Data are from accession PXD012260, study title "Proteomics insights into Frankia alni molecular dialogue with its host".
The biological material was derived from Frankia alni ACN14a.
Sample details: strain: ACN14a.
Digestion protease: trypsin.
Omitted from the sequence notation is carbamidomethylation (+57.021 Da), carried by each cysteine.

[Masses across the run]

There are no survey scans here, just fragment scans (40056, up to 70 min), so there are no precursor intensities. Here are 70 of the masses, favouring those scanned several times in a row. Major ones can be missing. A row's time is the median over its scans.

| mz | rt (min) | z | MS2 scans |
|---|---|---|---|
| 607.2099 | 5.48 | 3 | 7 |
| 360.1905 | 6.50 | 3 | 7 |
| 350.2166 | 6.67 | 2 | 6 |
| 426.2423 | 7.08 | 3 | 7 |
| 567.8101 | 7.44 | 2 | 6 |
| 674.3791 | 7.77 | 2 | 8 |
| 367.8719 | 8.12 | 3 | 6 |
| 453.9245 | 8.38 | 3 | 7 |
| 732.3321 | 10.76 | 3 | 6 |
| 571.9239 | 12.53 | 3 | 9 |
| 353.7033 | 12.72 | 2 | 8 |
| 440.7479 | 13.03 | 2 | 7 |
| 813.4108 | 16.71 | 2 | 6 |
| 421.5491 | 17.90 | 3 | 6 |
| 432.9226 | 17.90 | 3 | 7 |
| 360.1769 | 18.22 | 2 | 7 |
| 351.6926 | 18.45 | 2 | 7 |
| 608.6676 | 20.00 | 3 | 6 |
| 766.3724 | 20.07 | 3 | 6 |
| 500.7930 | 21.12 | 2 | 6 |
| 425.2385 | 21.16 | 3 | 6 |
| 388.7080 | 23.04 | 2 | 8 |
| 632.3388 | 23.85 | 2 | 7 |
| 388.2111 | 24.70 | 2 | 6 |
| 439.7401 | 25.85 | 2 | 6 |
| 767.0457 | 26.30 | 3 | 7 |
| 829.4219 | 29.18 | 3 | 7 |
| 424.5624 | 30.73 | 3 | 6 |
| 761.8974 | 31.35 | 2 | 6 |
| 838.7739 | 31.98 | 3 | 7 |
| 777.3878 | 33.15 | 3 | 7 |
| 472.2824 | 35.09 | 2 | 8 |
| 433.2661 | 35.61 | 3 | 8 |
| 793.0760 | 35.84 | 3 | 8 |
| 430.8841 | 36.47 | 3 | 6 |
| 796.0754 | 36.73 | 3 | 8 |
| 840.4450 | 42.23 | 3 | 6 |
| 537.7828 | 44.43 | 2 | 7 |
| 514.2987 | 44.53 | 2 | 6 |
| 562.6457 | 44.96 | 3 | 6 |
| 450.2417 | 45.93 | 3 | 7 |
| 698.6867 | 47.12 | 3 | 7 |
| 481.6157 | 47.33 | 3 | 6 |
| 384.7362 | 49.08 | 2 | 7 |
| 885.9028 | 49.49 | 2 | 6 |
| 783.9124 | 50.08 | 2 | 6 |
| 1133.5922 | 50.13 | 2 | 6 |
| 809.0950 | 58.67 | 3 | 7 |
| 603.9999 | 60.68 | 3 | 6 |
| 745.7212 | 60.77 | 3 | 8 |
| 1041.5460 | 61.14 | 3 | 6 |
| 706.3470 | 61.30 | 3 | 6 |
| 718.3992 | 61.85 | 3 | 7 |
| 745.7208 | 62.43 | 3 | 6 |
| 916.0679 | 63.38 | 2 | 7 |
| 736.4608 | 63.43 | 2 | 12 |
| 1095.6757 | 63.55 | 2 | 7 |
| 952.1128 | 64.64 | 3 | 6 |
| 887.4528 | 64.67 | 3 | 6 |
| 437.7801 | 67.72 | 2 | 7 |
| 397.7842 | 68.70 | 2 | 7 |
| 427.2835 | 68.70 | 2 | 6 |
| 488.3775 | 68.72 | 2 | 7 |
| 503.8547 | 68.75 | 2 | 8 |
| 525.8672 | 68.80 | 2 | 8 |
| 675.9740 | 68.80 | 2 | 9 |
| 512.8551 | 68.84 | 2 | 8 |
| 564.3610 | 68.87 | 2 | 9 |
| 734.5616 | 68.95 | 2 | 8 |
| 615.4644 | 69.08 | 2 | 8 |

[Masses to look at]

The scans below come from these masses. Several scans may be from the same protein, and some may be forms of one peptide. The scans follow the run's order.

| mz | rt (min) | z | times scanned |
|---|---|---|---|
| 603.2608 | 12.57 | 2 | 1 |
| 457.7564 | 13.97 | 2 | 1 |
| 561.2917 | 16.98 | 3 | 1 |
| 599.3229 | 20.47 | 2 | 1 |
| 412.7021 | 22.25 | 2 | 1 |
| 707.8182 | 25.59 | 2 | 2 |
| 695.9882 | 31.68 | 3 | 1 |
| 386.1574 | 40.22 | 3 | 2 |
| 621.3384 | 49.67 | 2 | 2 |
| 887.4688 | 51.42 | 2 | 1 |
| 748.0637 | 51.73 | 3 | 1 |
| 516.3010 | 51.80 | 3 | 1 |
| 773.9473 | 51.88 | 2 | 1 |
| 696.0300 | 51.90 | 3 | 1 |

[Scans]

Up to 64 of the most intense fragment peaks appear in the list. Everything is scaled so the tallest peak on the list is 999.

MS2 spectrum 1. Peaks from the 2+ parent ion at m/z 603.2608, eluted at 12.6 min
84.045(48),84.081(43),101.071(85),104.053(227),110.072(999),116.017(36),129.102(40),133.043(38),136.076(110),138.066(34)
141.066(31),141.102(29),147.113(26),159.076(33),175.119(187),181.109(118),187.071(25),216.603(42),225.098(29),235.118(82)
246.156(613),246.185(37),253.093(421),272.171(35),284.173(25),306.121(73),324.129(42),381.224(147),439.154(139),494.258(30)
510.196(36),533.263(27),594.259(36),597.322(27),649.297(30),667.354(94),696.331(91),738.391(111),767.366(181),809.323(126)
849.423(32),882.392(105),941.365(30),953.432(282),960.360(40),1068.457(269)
Identified fragments: immonium H at 110.072 | y2 at 246.156 | b2 at 253.093 | y9 at 953.432 | y10 at 1068.457 | y1 at 175.119 | y7 at 767.366 | b4 at 439.154 | immonium Y at 136.076 | y8 at 882.392 | y6 at 696.331 | b3-H2O at 306.121 | b3 at 324.129 | b9 at 960.360 | precursor-H2O++ at 594.259 | b5 at 510.196 | internal DA-CO at 159.076 | a2 at 225.098 | y5 at 533.263 | internal DA at 187.071
Interpretation: HDADAYTADAR 0.99
Source protein: Uncharacterized protein (FRAAL1727, Q0RPZ9)

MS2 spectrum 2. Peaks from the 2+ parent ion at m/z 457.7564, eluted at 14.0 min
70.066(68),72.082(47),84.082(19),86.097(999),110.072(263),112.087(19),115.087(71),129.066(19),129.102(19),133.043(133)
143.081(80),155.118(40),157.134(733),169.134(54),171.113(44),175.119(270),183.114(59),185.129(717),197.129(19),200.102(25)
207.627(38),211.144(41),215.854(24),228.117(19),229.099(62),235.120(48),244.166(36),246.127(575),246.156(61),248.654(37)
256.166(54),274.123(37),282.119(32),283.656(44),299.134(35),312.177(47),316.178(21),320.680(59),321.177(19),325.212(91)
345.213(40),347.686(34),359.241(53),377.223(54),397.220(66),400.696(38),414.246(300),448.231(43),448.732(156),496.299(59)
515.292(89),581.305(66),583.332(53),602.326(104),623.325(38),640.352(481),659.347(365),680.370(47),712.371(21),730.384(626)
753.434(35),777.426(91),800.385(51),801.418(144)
Identified fragments: immonium L/I at 86.097 | a2 at 157.134 | b2 at 185.129 | y7 at 730.384 | y6 at 659.347 | y1 at 175.119 | y8 at 801.418 | internal AA at 143.081 | internal AA-CO at 115.087 | y2 at 246.156 | b3 at 256.166 | immonium V at 72.082 | internal VA at 171.113 | internal AQ at 200.102 | y7-H2O at 712.371 | immonium R-NH3 at 112.087
Interpretation: LAAQVADAR 0.95
Source protein: Mg-protoporphyrin IX chelatase (FRAAL3727, Q0RJE2)
Apparently also in the isolation window: CLGSHLAR, 2+, precursor 457.24. Ions: b2 at 274.123 | y3 at 359.241 | y4 at 496.299 | y5 at 583.332 | y6 at 640.352 | y7 at 753.434

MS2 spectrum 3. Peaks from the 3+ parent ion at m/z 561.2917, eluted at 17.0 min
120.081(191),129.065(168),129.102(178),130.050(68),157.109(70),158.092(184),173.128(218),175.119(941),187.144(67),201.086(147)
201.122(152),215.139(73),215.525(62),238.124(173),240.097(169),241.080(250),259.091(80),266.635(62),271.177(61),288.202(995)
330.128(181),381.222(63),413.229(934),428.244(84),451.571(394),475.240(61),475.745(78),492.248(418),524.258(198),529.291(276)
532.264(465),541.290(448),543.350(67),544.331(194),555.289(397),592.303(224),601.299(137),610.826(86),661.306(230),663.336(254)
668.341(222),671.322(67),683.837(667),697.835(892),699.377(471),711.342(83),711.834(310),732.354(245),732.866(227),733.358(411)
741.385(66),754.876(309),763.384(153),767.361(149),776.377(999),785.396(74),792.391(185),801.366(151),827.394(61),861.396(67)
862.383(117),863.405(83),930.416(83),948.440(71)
Identified fragments: y13-NH3++ at 776.377 | y2 at 288.202 | y1 at 175.119 | b12++ at 697.835 | y6 at 699.377 | b9-NH3++ at 532.264 | y9++ at 541.290 | b8++ at 492.248 | precursor-H2O+++ at 555.289 | y11+++ at 451.571 | y12-NH3++ at 732.866 | y11-NH3++ at 668.341 | a2 at 173.128 | y1-NH3 at 158.092 | b2 at 201.122 | b5 at 601.299 | y10-NH3++ at 610.826 | y7++ at 428.244 | y1-H2O at 157.109 | b7 at 827.394 | y2-NH3 at 271.177
Interpretation: LSEDRPERPANELR 0.90
Source protein: Uncharacterized protein (FRAAL1727, Q0RPZ9)

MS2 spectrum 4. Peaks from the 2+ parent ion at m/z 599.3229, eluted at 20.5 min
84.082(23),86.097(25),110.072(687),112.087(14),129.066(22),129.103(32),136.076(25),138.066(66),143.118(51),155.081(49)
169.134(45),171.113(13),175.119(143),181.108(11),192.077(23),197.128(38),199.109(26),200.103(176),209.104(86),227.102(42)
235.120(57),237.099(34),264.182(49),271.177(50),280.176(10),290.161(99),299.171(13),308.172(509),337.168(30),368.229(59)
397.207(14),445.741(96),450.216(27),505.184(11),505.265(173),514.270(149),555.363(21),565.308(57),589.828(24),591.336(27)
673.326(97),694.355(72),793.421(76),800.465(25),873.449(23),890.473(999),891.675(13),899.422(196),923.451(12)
Identified fragments: y8 at 890.473 | immonium H at 110.072 | b3 at 308.172 | y9-H2O++ at 505.265 | y9++ at 514.270 | y1 at 175.119 | b3-H2O at 290.161 | y8++ at 445.741 | internal AH at 209.104 | y7 at 793.421 | y6 at 694.355 | y5 at 565.308 | internal HP at 235.120 | a2 at 143.118 | internal PV-CO at 169.134 | internal PV at 197.128 | immonium Y at 136.076 | y8-NH3 at 873.449 | immonium R-NH3 at 112.087 | internal PVEA at 397.207 | b2 at 171.113 | internal AH-CO at 181.108 | a3 at 280.176
Interpretation: VAHPVEAYGVR 0.99
Source protein: Metallo-beta-lactamase domain-containing protein (FRAAL1504, Q0RQL4)

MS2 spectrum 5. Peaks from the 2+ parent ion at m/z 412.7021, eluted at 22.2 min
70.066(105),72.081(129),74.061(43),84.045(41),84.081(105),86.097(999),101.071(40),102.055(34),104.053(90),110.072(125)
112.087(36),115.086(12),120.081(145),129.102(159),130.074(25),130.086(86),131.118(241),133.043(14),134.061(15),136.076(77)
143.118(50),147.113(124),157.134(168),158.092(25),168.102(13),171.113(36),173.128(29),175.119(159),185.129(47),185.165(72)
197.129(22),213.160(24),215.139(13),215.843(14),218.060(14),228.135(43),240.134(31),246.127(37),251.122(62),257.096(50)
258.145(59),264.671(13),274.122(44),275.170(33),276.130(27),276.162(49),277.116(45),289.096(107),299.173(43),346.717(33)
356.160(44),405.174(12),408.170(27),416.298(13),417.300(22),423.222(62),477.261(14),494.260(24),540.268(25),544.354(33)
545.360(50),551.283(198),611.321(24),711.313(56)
Identified fragments: immonium L/I at 86.097 | y5 at 551.283 | y1-H2O at 129.102 | immonium F at 120.081 | y1 at 147.113 | internal CGA at 289.096 | immonium K-NH3 at 84.081 | y1-NH3 at 130.086 | y3 at 423.222 | y2-H2O at 258.145 | y6 at 711.313 | internal FE at 277.116 | b2 at 274.122 | y6++ at 356.160 | immonium E-H2O at 84.045 | a2 at 246.127 | immonium E at 102.055 | y4 at 494.260 | internal CG at 218.060 | immonium C(cam) at 133.043 | internal GAFE at 405.174
Interpretation: LCGAFEK 0.99
Source protein: Metallo-beta-lactamase domain-containing protein (FRAAL1504, Q0RQL4)

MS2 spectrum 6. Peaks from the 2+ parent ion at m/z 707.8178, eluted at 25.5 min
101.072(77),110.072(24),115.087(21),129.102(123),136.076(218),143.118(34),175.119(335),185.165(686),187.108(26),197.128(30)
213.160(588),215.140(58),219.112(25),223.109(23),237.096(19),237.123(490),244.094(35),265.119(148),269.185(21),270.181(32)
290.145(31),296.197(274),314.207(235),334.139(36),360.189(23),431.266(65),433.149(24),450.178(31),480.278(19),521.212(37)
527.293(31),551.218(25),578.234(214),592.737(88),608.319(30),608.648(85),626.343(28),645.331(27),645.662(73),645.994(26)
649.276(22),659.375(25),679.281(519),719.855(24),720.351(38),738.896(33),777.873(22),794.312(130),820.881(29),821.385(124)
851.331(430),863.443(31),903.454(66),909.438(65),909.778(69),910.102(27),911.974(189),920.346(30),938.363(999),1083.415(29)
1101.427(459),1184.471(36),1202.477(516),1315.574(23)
Identified fragments: y9 at 938.363 | a2 at 185.165 | b2 at 213.160 | y6 at 679.281 | y11 at 1202.477 | internal TY-CO at 237.123 | y10 at 1101.427 | y8 at 851.331 | y1 at 175.119 | b3-H2O at 296.197 | b3 at 314.207 | immonium Y at 136.076 | y5 at 578.234 | internal TY at 265.119 | y7 at 794.312 | y11-H2O++ at 592.737 | internal LT at 215.140 | y4 at 521.212 | y11-H2O at 1184.471 | y3 at 450.178 | y2 at 290.145 | internal LT-H2O at 197.128 | y9-H2O at 920.346 | y10-H2O at 1083.415 | y10++ at 551.218 | y3-NH3 at 433.149 | y12-H2O++ at 649.276
Interpretation: VLTYSGDTGACDR 0.99
Source protein: Metallo-beta-lactamase domain-containing protein (FRAAL1504, Q0RQL4)

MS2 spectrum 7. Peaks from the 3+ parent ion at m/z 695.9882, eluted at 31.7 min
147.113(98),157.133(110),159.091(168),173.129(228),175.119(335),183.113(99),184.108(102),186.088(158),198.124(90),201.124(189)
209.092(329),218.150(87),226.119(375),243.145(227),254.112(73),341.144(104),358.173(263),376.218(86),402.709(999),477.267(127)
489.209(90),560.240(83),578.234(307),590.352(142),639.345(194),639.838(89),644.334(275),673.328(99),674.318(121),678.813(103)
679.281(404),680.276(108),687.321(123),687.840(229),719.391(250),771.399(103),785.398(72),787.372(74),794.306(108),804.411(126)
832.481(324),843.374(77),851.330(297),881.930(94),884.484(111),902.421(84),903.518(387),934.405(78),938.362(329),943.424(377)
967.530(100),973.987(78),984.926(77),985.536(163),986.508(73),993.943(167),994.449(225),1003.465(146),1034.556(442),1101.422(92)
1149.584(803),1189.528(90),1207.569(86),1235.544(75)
Against scan 6, this peptide measures about 671.32 Da heavier. Shared peaks include that scan's y1, y5, y6, y7, y8, y9 and y10. Shifted by that mass: scan 6's b2 to 884.484 (b8 here), b3 to 985.536 (b9 here).
Identified fragments: y6 at 679.281 | y17++ at 943.424 | y1 at 175.119 | y9 at 938.362 | y5 at 578.234 | y8 at 851.330 | a2 at 173.129 | y18++ 13C at 994.449 | b2 at 201.124 | y18++ at 993.943 | b9 at 985.536 | b8 at 884.484 | y7 at 794.306 | b7 at 771.399 | b9-H2O at 967.530 | b2-H2O at 183.113 | y10 at 1101.422 | y17-H2O++ at 934.405 | y15++ at 843.374 | y18-H2O++ at 984.926
Interpretation: VTAEDRVLTYSGDTGACDR 0.99
Source protein: Metallo-beta-lactamase domain-containing protein (FRAAL1504, Q0RQL4)
Apparently also in the isolation window: NKDMALELTSAAK, 2+, precursor 696.36. Ions: y1 at 147.113 | y2 at 218.150 | b2 at 243.145 | b3 at 358.173 | y4 at 376.218 | y5 at 477.267 | b4 at 489.209 | y6 at 590.352 | b6 at 673.328 | y7 at 719.391 | y8 at 832.481 | y9 at 903.518 | y10 at 1034.556 | y11 at 1149.584

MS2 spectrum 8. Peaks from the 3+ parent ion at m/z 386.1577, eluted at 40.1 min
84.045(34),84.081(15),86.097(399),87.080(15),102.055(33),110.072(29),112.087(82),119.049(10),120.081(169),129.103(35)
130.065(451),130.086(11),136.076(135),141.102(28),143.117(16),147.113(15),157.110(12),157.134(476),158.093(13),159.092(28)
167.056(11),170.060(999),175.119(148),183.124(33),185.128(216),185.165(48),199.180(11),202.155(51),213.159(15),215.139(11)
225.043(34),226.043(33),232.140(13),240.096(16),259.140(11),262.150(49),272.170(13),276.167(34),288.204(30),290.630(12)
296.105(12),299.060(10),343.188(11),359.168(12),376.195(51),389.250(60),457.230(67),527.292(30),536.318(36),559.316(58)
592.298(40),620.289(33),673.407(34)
Identified fragments: -
Interpretation: no peptide assigned

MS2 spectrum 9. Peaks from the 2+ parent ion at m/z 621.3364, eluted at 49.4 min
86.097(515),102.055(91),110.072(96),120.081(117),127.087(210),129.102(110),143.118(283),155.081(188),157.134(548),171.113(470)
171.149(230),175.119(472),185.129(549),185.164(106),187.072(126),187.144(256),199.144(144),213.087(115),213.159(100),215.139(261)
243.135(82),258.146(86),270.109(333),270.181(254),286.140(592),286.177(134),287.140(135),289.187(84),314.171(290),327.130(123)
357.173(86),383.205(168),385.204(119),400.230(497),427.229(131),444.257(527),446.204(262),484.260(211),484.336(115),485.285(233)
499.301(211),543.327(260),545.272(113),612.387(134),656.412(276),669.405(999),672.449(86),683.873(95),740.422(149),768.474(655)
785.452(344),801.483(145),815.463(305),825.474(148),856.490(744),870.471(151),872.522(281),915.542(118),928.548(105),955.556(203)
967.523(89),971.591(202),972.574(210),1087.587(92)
Identified fragments: y7 at 669.405 | y8 at 768.474 | immonium L/I at 86.097 | y4 at 400.230 | y1 at 175.119 | b3 at 270.109 | internal VGL at 270.181 | y5 at 499.301 | a2 at 127.087 | b2 at 155.081 | y4-NH3 at 383.205 | y6 at 612.387 | b4 at 327.130 | y9 at 915.542 | immonium F at 120.081 | y11 at 1087.587
Interpretation: GPDGFVGLVPAGR 0.99
Source protein: Uncharacterized protein (FRAAL1727, Q0RPZ9)
Apparently also in the isolation window: ADVVAELVPTAR, 2+, precursor 620.85. Ions: b2 at 187.072 | b3 at 286.140 | y4 at 444.257 | y5 at 543.327 | y6 at 656.412 | y7 at 785.452 | y8 at 856.490 | y9 at 955.556

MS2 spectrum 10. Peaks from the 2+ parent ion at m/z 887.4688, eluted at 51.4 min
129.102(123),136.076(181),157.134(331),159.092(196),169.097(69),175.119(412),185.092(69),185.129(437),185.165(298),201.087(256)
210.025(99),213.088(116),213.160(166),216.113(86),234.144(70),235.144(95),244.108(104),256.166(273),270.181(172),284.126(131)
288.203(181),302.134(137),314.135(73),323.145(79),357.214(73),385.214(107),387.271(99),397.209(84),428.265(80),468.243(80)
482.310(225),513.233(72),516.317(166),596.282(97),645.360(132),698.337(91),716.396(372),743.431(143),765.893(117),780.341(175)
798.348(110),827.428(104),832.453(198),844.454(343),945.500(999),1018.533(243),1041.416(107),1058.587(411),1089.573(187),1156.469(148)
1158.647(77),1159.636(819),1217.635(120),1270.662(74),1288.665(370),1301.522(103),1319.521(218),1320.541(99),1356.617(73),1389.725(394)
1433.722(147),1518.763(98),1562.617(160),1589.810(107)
Identified fragments: y8 at 945.500 | y10 at 1159.636 | b2 at 185.129 | y1 at 175.119 | y9 at 1058.587 | y12 at 1389.725 | y6 at 716.396 | y11 at 1288.665 | y7 at 844.454 | a2 at 157.134 | internal VI-CO at 185.165 | b3 at 256.166 | internal AE at 201.087 | y2 at 288.203 | y4 at 516.317 | internal VI at 213.160 | internal AET at 302.134 | y5 at 645.360 | internal AET-H2O at 284.126 | y14 at 1589.810 | b4 at 385.214 | y7-NH3 at 827.428 | y3 at 387.271 | y13 at 1518.763 | b7-H2O at 698.337 | b5-H2O at 468.243 | y11-H2O at 1270.662 | a4 at 357.214
Interpretation: ALAETETLTQAEEVIR 0.99
Source protein: Uncharacterized protein (FRAAL1727, Q0RPZ9)

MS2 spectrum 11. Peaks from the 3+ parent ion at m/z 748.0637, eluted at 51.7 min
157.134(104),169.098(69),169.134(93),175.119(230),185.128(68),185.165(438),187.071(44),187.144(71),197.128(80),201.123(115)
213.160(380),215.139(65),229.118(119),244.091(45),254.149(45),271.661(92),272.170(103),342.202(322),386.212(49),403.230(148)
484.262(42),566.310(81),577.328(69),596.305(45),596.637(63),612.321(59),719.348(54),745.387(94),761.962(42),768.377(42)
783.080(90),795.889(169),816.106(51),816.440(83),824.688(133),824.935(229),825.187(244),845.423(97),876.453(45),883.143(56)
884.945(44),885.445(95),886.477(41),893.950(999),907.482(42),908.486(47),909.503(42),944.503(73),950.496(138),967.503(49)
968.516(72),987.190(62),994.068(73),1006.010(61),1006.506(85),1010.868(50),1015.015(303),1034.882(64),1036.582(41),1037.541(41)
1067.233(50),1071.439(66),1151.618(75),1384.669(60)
Identified fragments: y17++ at 893.950 | a2 at 185.165 | b2 at 213.160 | b3 at 342.202 | y19++ at 1015.015 | y1 at 175.119 | y15++ at 795.889 | y3 at 403.230 | y18++ at 950.496 | internal VE at 229.118 | internal VT at 201.123 | y16++ at 845.423 | y17-NH3++ at 885.445 | internal PV-CO at 169.134 | y19-NH3++ at 1006.506 | y10++ at 566.310 | internal PV at 197.128 | y19-H2O++ at 1006.010 | internal PVG at 254.149 | y17-H2O++ at 884.945
Interpretation: LVELPVGASEDRVTGSLDLDR selected as M+1 0.90
Source protein: Mg-protoporphyrin IX chelatase (FRAAL3727, Q0RJE2)

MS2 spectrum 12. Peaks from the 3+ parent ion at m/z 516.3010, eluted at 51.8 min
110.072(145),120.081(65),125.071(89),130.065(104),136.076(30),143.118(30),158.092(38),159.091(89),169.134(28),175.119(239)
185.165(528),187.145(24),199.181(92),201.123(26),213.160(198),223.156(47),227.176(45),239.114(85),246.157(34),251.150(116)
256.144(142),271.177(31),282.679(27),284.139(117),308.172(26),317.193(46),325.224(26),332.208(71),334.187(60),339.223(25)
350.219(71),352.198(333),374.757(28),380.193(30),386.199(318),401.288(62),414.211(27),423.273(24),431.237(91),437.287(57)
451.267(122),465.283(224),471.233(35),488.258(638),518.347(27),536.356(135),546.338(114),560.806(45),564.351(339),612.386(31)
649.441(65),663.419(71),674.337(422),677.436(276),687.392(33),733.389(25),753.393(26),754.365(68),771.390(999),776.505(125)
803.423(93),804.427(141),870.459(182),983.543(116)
Identified fragments: y7 at 771.390 | y5 at 488.258 | a2 at 185.165 | y6 at 674.337 | b5 at 564.351 | internal LTH at 352.198 | y7++ at 386.199 | b6 at 677.436 | y1 at 175.119 | internal LTHL at 465.283 | b2 at 213.160 | y8 at 870.459 | immonium H at 110.072 | internal PW-CO at 256.144 | a5 at 536.356 | b7 at 776.505 | internal VLTH at 451.267 | internal PW at 284.139 | internal HL at 251.150 | y9 at 983.543 | b5-H2O at 546.338 | y4 at 431.237 | immonium W at 159.091 | internal TH at 239.114 | internal HLV at 350.219 | y7-NH3 at 754.365 | a6 at 649.441 | internal LTH-H2O at 334.187 | internal HL-CO at 223.156 | y3 at 317.193 | y10++ at 560.806 | y1-NH3 at 158.092 | y5-NH3 at 471.233 | y2 at 246.157 | y4-NH3 at 414.211 | b5++ at 282.679 | b6++ at 339.223
Interpretation: LVLTHLVPWGNAAR 0.99
Source protein: Metallo-beta-lactamase domain-containing protein (FRAAL1504, Q0RQL4)

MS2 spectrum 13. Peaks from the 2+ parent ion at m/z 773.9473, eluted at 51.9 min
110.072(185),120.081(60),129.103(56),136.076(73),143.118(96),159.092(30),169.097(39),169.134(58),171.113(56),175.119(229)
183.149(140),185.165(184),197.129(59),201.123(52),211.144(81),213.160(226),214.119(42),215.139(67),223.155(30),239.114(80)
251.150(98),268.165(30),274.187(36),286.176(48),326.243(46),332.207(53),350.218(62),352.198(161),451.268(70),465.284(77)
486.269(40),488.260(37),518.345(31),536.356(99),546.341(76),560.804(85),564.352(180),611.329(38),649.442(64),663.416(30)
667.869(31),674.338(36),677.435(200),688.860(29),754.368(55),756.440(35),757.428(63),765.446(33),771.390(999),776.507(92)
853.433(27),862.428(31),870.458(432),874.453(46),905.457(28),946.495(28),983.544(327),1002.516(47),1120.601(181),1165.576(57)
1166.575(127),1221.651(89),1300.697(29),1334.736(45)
The same neutral mass as scan 12, in a different charge state and at about the same time. Recurring here: scan 12's b7, y1, y5, y6, y7, y8, y9 and y10++.
Identified fragments: y7 at 771.390 | y8 at 870.458 | y9 at 983.544 | y1 at 175.119 | b2 at 213.160 | b6 at 677.435 | immonium H at 110.072 | a2 at 185.165 | y10 at 1120.601 | b5 at 564.352 | internal LTH at 352.198 | a5 at 536.356 | internal HL at 251.150 | b7 at 776.507 | y11 at 1221.651 | y10++ at 560.804 | internal TH at 239.114 | internal LTHL at 465.284 | b5-H2O at 546.341 | internal VLTH at 451.268 | internal LT at 215.139 | a6 at 649.442 | internal HLV at 350.218 | internal VP at 197.129 | internal VP-CO at 169.134 | y7-NH3 at 754.368 | b3 at 326.243 | y12 at 1334.736 | y11++ at 611.329 | y5 at 488.260 | y6 at 674.338 | y12++ at 667.869 | internal HL-CO at 223.155 | immonium W at 159.092 | y8-NH3 at 853.433
Interpretation: LVLTHLVPWGNAAR 0.99
Source protein: Metallo-beta-lactamase domain-containing protein (FRAAL1504, Q0RQL4)

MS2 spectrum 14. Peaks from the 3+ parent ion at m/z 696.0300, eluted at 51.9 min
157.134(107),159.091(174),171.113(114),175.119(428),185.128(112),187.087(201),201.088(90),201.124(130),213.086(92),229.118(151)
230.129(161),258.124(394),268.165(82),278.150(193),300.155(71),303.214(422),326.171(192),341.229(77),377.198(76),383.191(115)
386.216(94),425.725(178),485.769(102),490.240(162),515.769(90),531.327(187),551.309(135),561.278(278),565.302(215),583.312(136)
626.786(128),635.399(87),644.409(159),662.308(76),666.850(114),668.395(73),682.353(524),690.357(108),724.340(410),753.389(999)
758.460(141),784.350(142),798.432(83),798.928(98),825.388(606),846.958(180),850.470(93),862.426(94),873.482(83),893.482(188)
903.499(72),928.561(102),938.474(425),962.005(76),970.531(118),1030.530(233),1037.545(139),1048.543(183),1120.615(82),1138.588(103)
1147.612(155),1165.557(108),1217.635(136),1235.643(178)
Identified fragments: b7 at 753.389 | y6 at 825.388 | b6 at 682.353 | y1 at 175.119 | y7 at 938.474 | y5 at 724.340 | internal AW at 258.124 | y4 at 561.278 | b10-H2O at 1030.530 | b11-H2O++ at 565.302 | b10 at 1048.543 | b8++ at 425.725 | y10 at 1235.643 | immonium W at 159.091 | y3 at 490.240 | internal AW-CO at 230.129 | b11 at 1147.612 | y8 at 1037.545 | y10-H2O at 1217.635 | internal TV at 201.124 | y11++ at 666.850 | b2 at 185.128 | a2 at 157.134 | y9 at 1138.588 | b15++ 13C at 798.928 | b10-H2O++ at 515.769 | b15++ at 798.432 | b3 at 341.229 | b7++ at 377.198
Interpretation: ALRPEDAPPTVLTYAWER selected as M+1 0.99
Source protein: Uncharacterized protein (FRAAL1727, Q0RPZ9)

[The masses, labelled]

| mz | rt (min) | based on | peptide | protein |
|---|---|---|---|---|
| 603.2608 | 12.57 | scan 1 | HDADAYTADAR | Uncharacterized protein (Q0RPZ9) |
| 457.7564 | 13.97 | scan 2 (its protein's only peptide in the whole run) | LAAQVADAR | Mg-protoporphyrin IX chelatase (Q0RJE2) (rests on one peptide) |
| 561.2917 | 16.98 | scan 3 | LSEDRPERPANELR | Uncharacterized protein (Q0RPZ9) |
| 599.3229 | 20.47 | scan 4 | VAHPVEAYGVR | Metallo-beta-lactamase domain-containing protein (Q0RQL4) |
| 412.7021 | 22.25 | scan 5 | LCGAFEK | Metallo-beta-lactamase domain-containing protein (Q0RQL4) |
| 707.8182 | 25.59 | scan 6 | VLTYSGDTGACDR | Metallo-beta-lactamase domain-containing protein (Q0RQL4) |
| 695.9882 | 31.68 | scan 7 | VTAEDRVLTYSGDTGACDR | Metallo-beta-lactamase domain-containing protein (Q0RQL4) |
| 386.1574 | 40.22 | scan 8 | unknown | - |
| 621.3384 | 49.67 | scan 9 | GPDGFVGLVPAGR | Uncharacterized protein (Q0RPZ9) |
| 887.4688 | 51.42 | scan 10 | ALAETETLTQAEEVIR | Uncharacterized protein (Q0RPZ9) |
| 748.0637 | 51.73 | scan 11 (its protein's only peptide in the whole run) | LVELPVGASEDRVTGSLDLDR selected as M+1 | Mg-protoporphyrin IX chelatase (Q0RJE2) (rests on one peptide) |
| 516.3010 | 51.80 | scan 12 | LVLTHLVPWGNAAR | Metallo-beta-lactamase domain-containing protein (Q0RQL4) |
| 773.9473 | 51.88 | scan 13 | LVLTHLVPWGNAAR | Metallo-beta-lactamase domain-containing protein (Q0RQL4) |
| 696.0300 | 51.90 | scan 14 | ALRPEDAPPTVLTYAWER selected as M+1 | Uncharacterized protein (Q0RPZ9) |

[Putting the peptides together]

- Scans 1, 3, 9, 10 and 14: 5 peptides of Uncharacterized protein (FRAAL1727, Q0RPZ9). These scans cover residues 5-22, 33-45, 243-258 and 276-300 of its 349 residues.
- Scans 2 and 11: 2 peptides of Mg-protoporphyrin IX chelatase (FRAAL3727, Q0RJE2). These scans cover residues 92-112 and 238-246 of its 857 residues.
- Scans 4, 5, 6, 7, 12 and 13: 5 peptides of Metallo-beta-lactamase domain-containing protein (FRAAL1504, Q0RQL4). These scans cover residues 75-81, 113-142 and 188-201 of its 225 residues.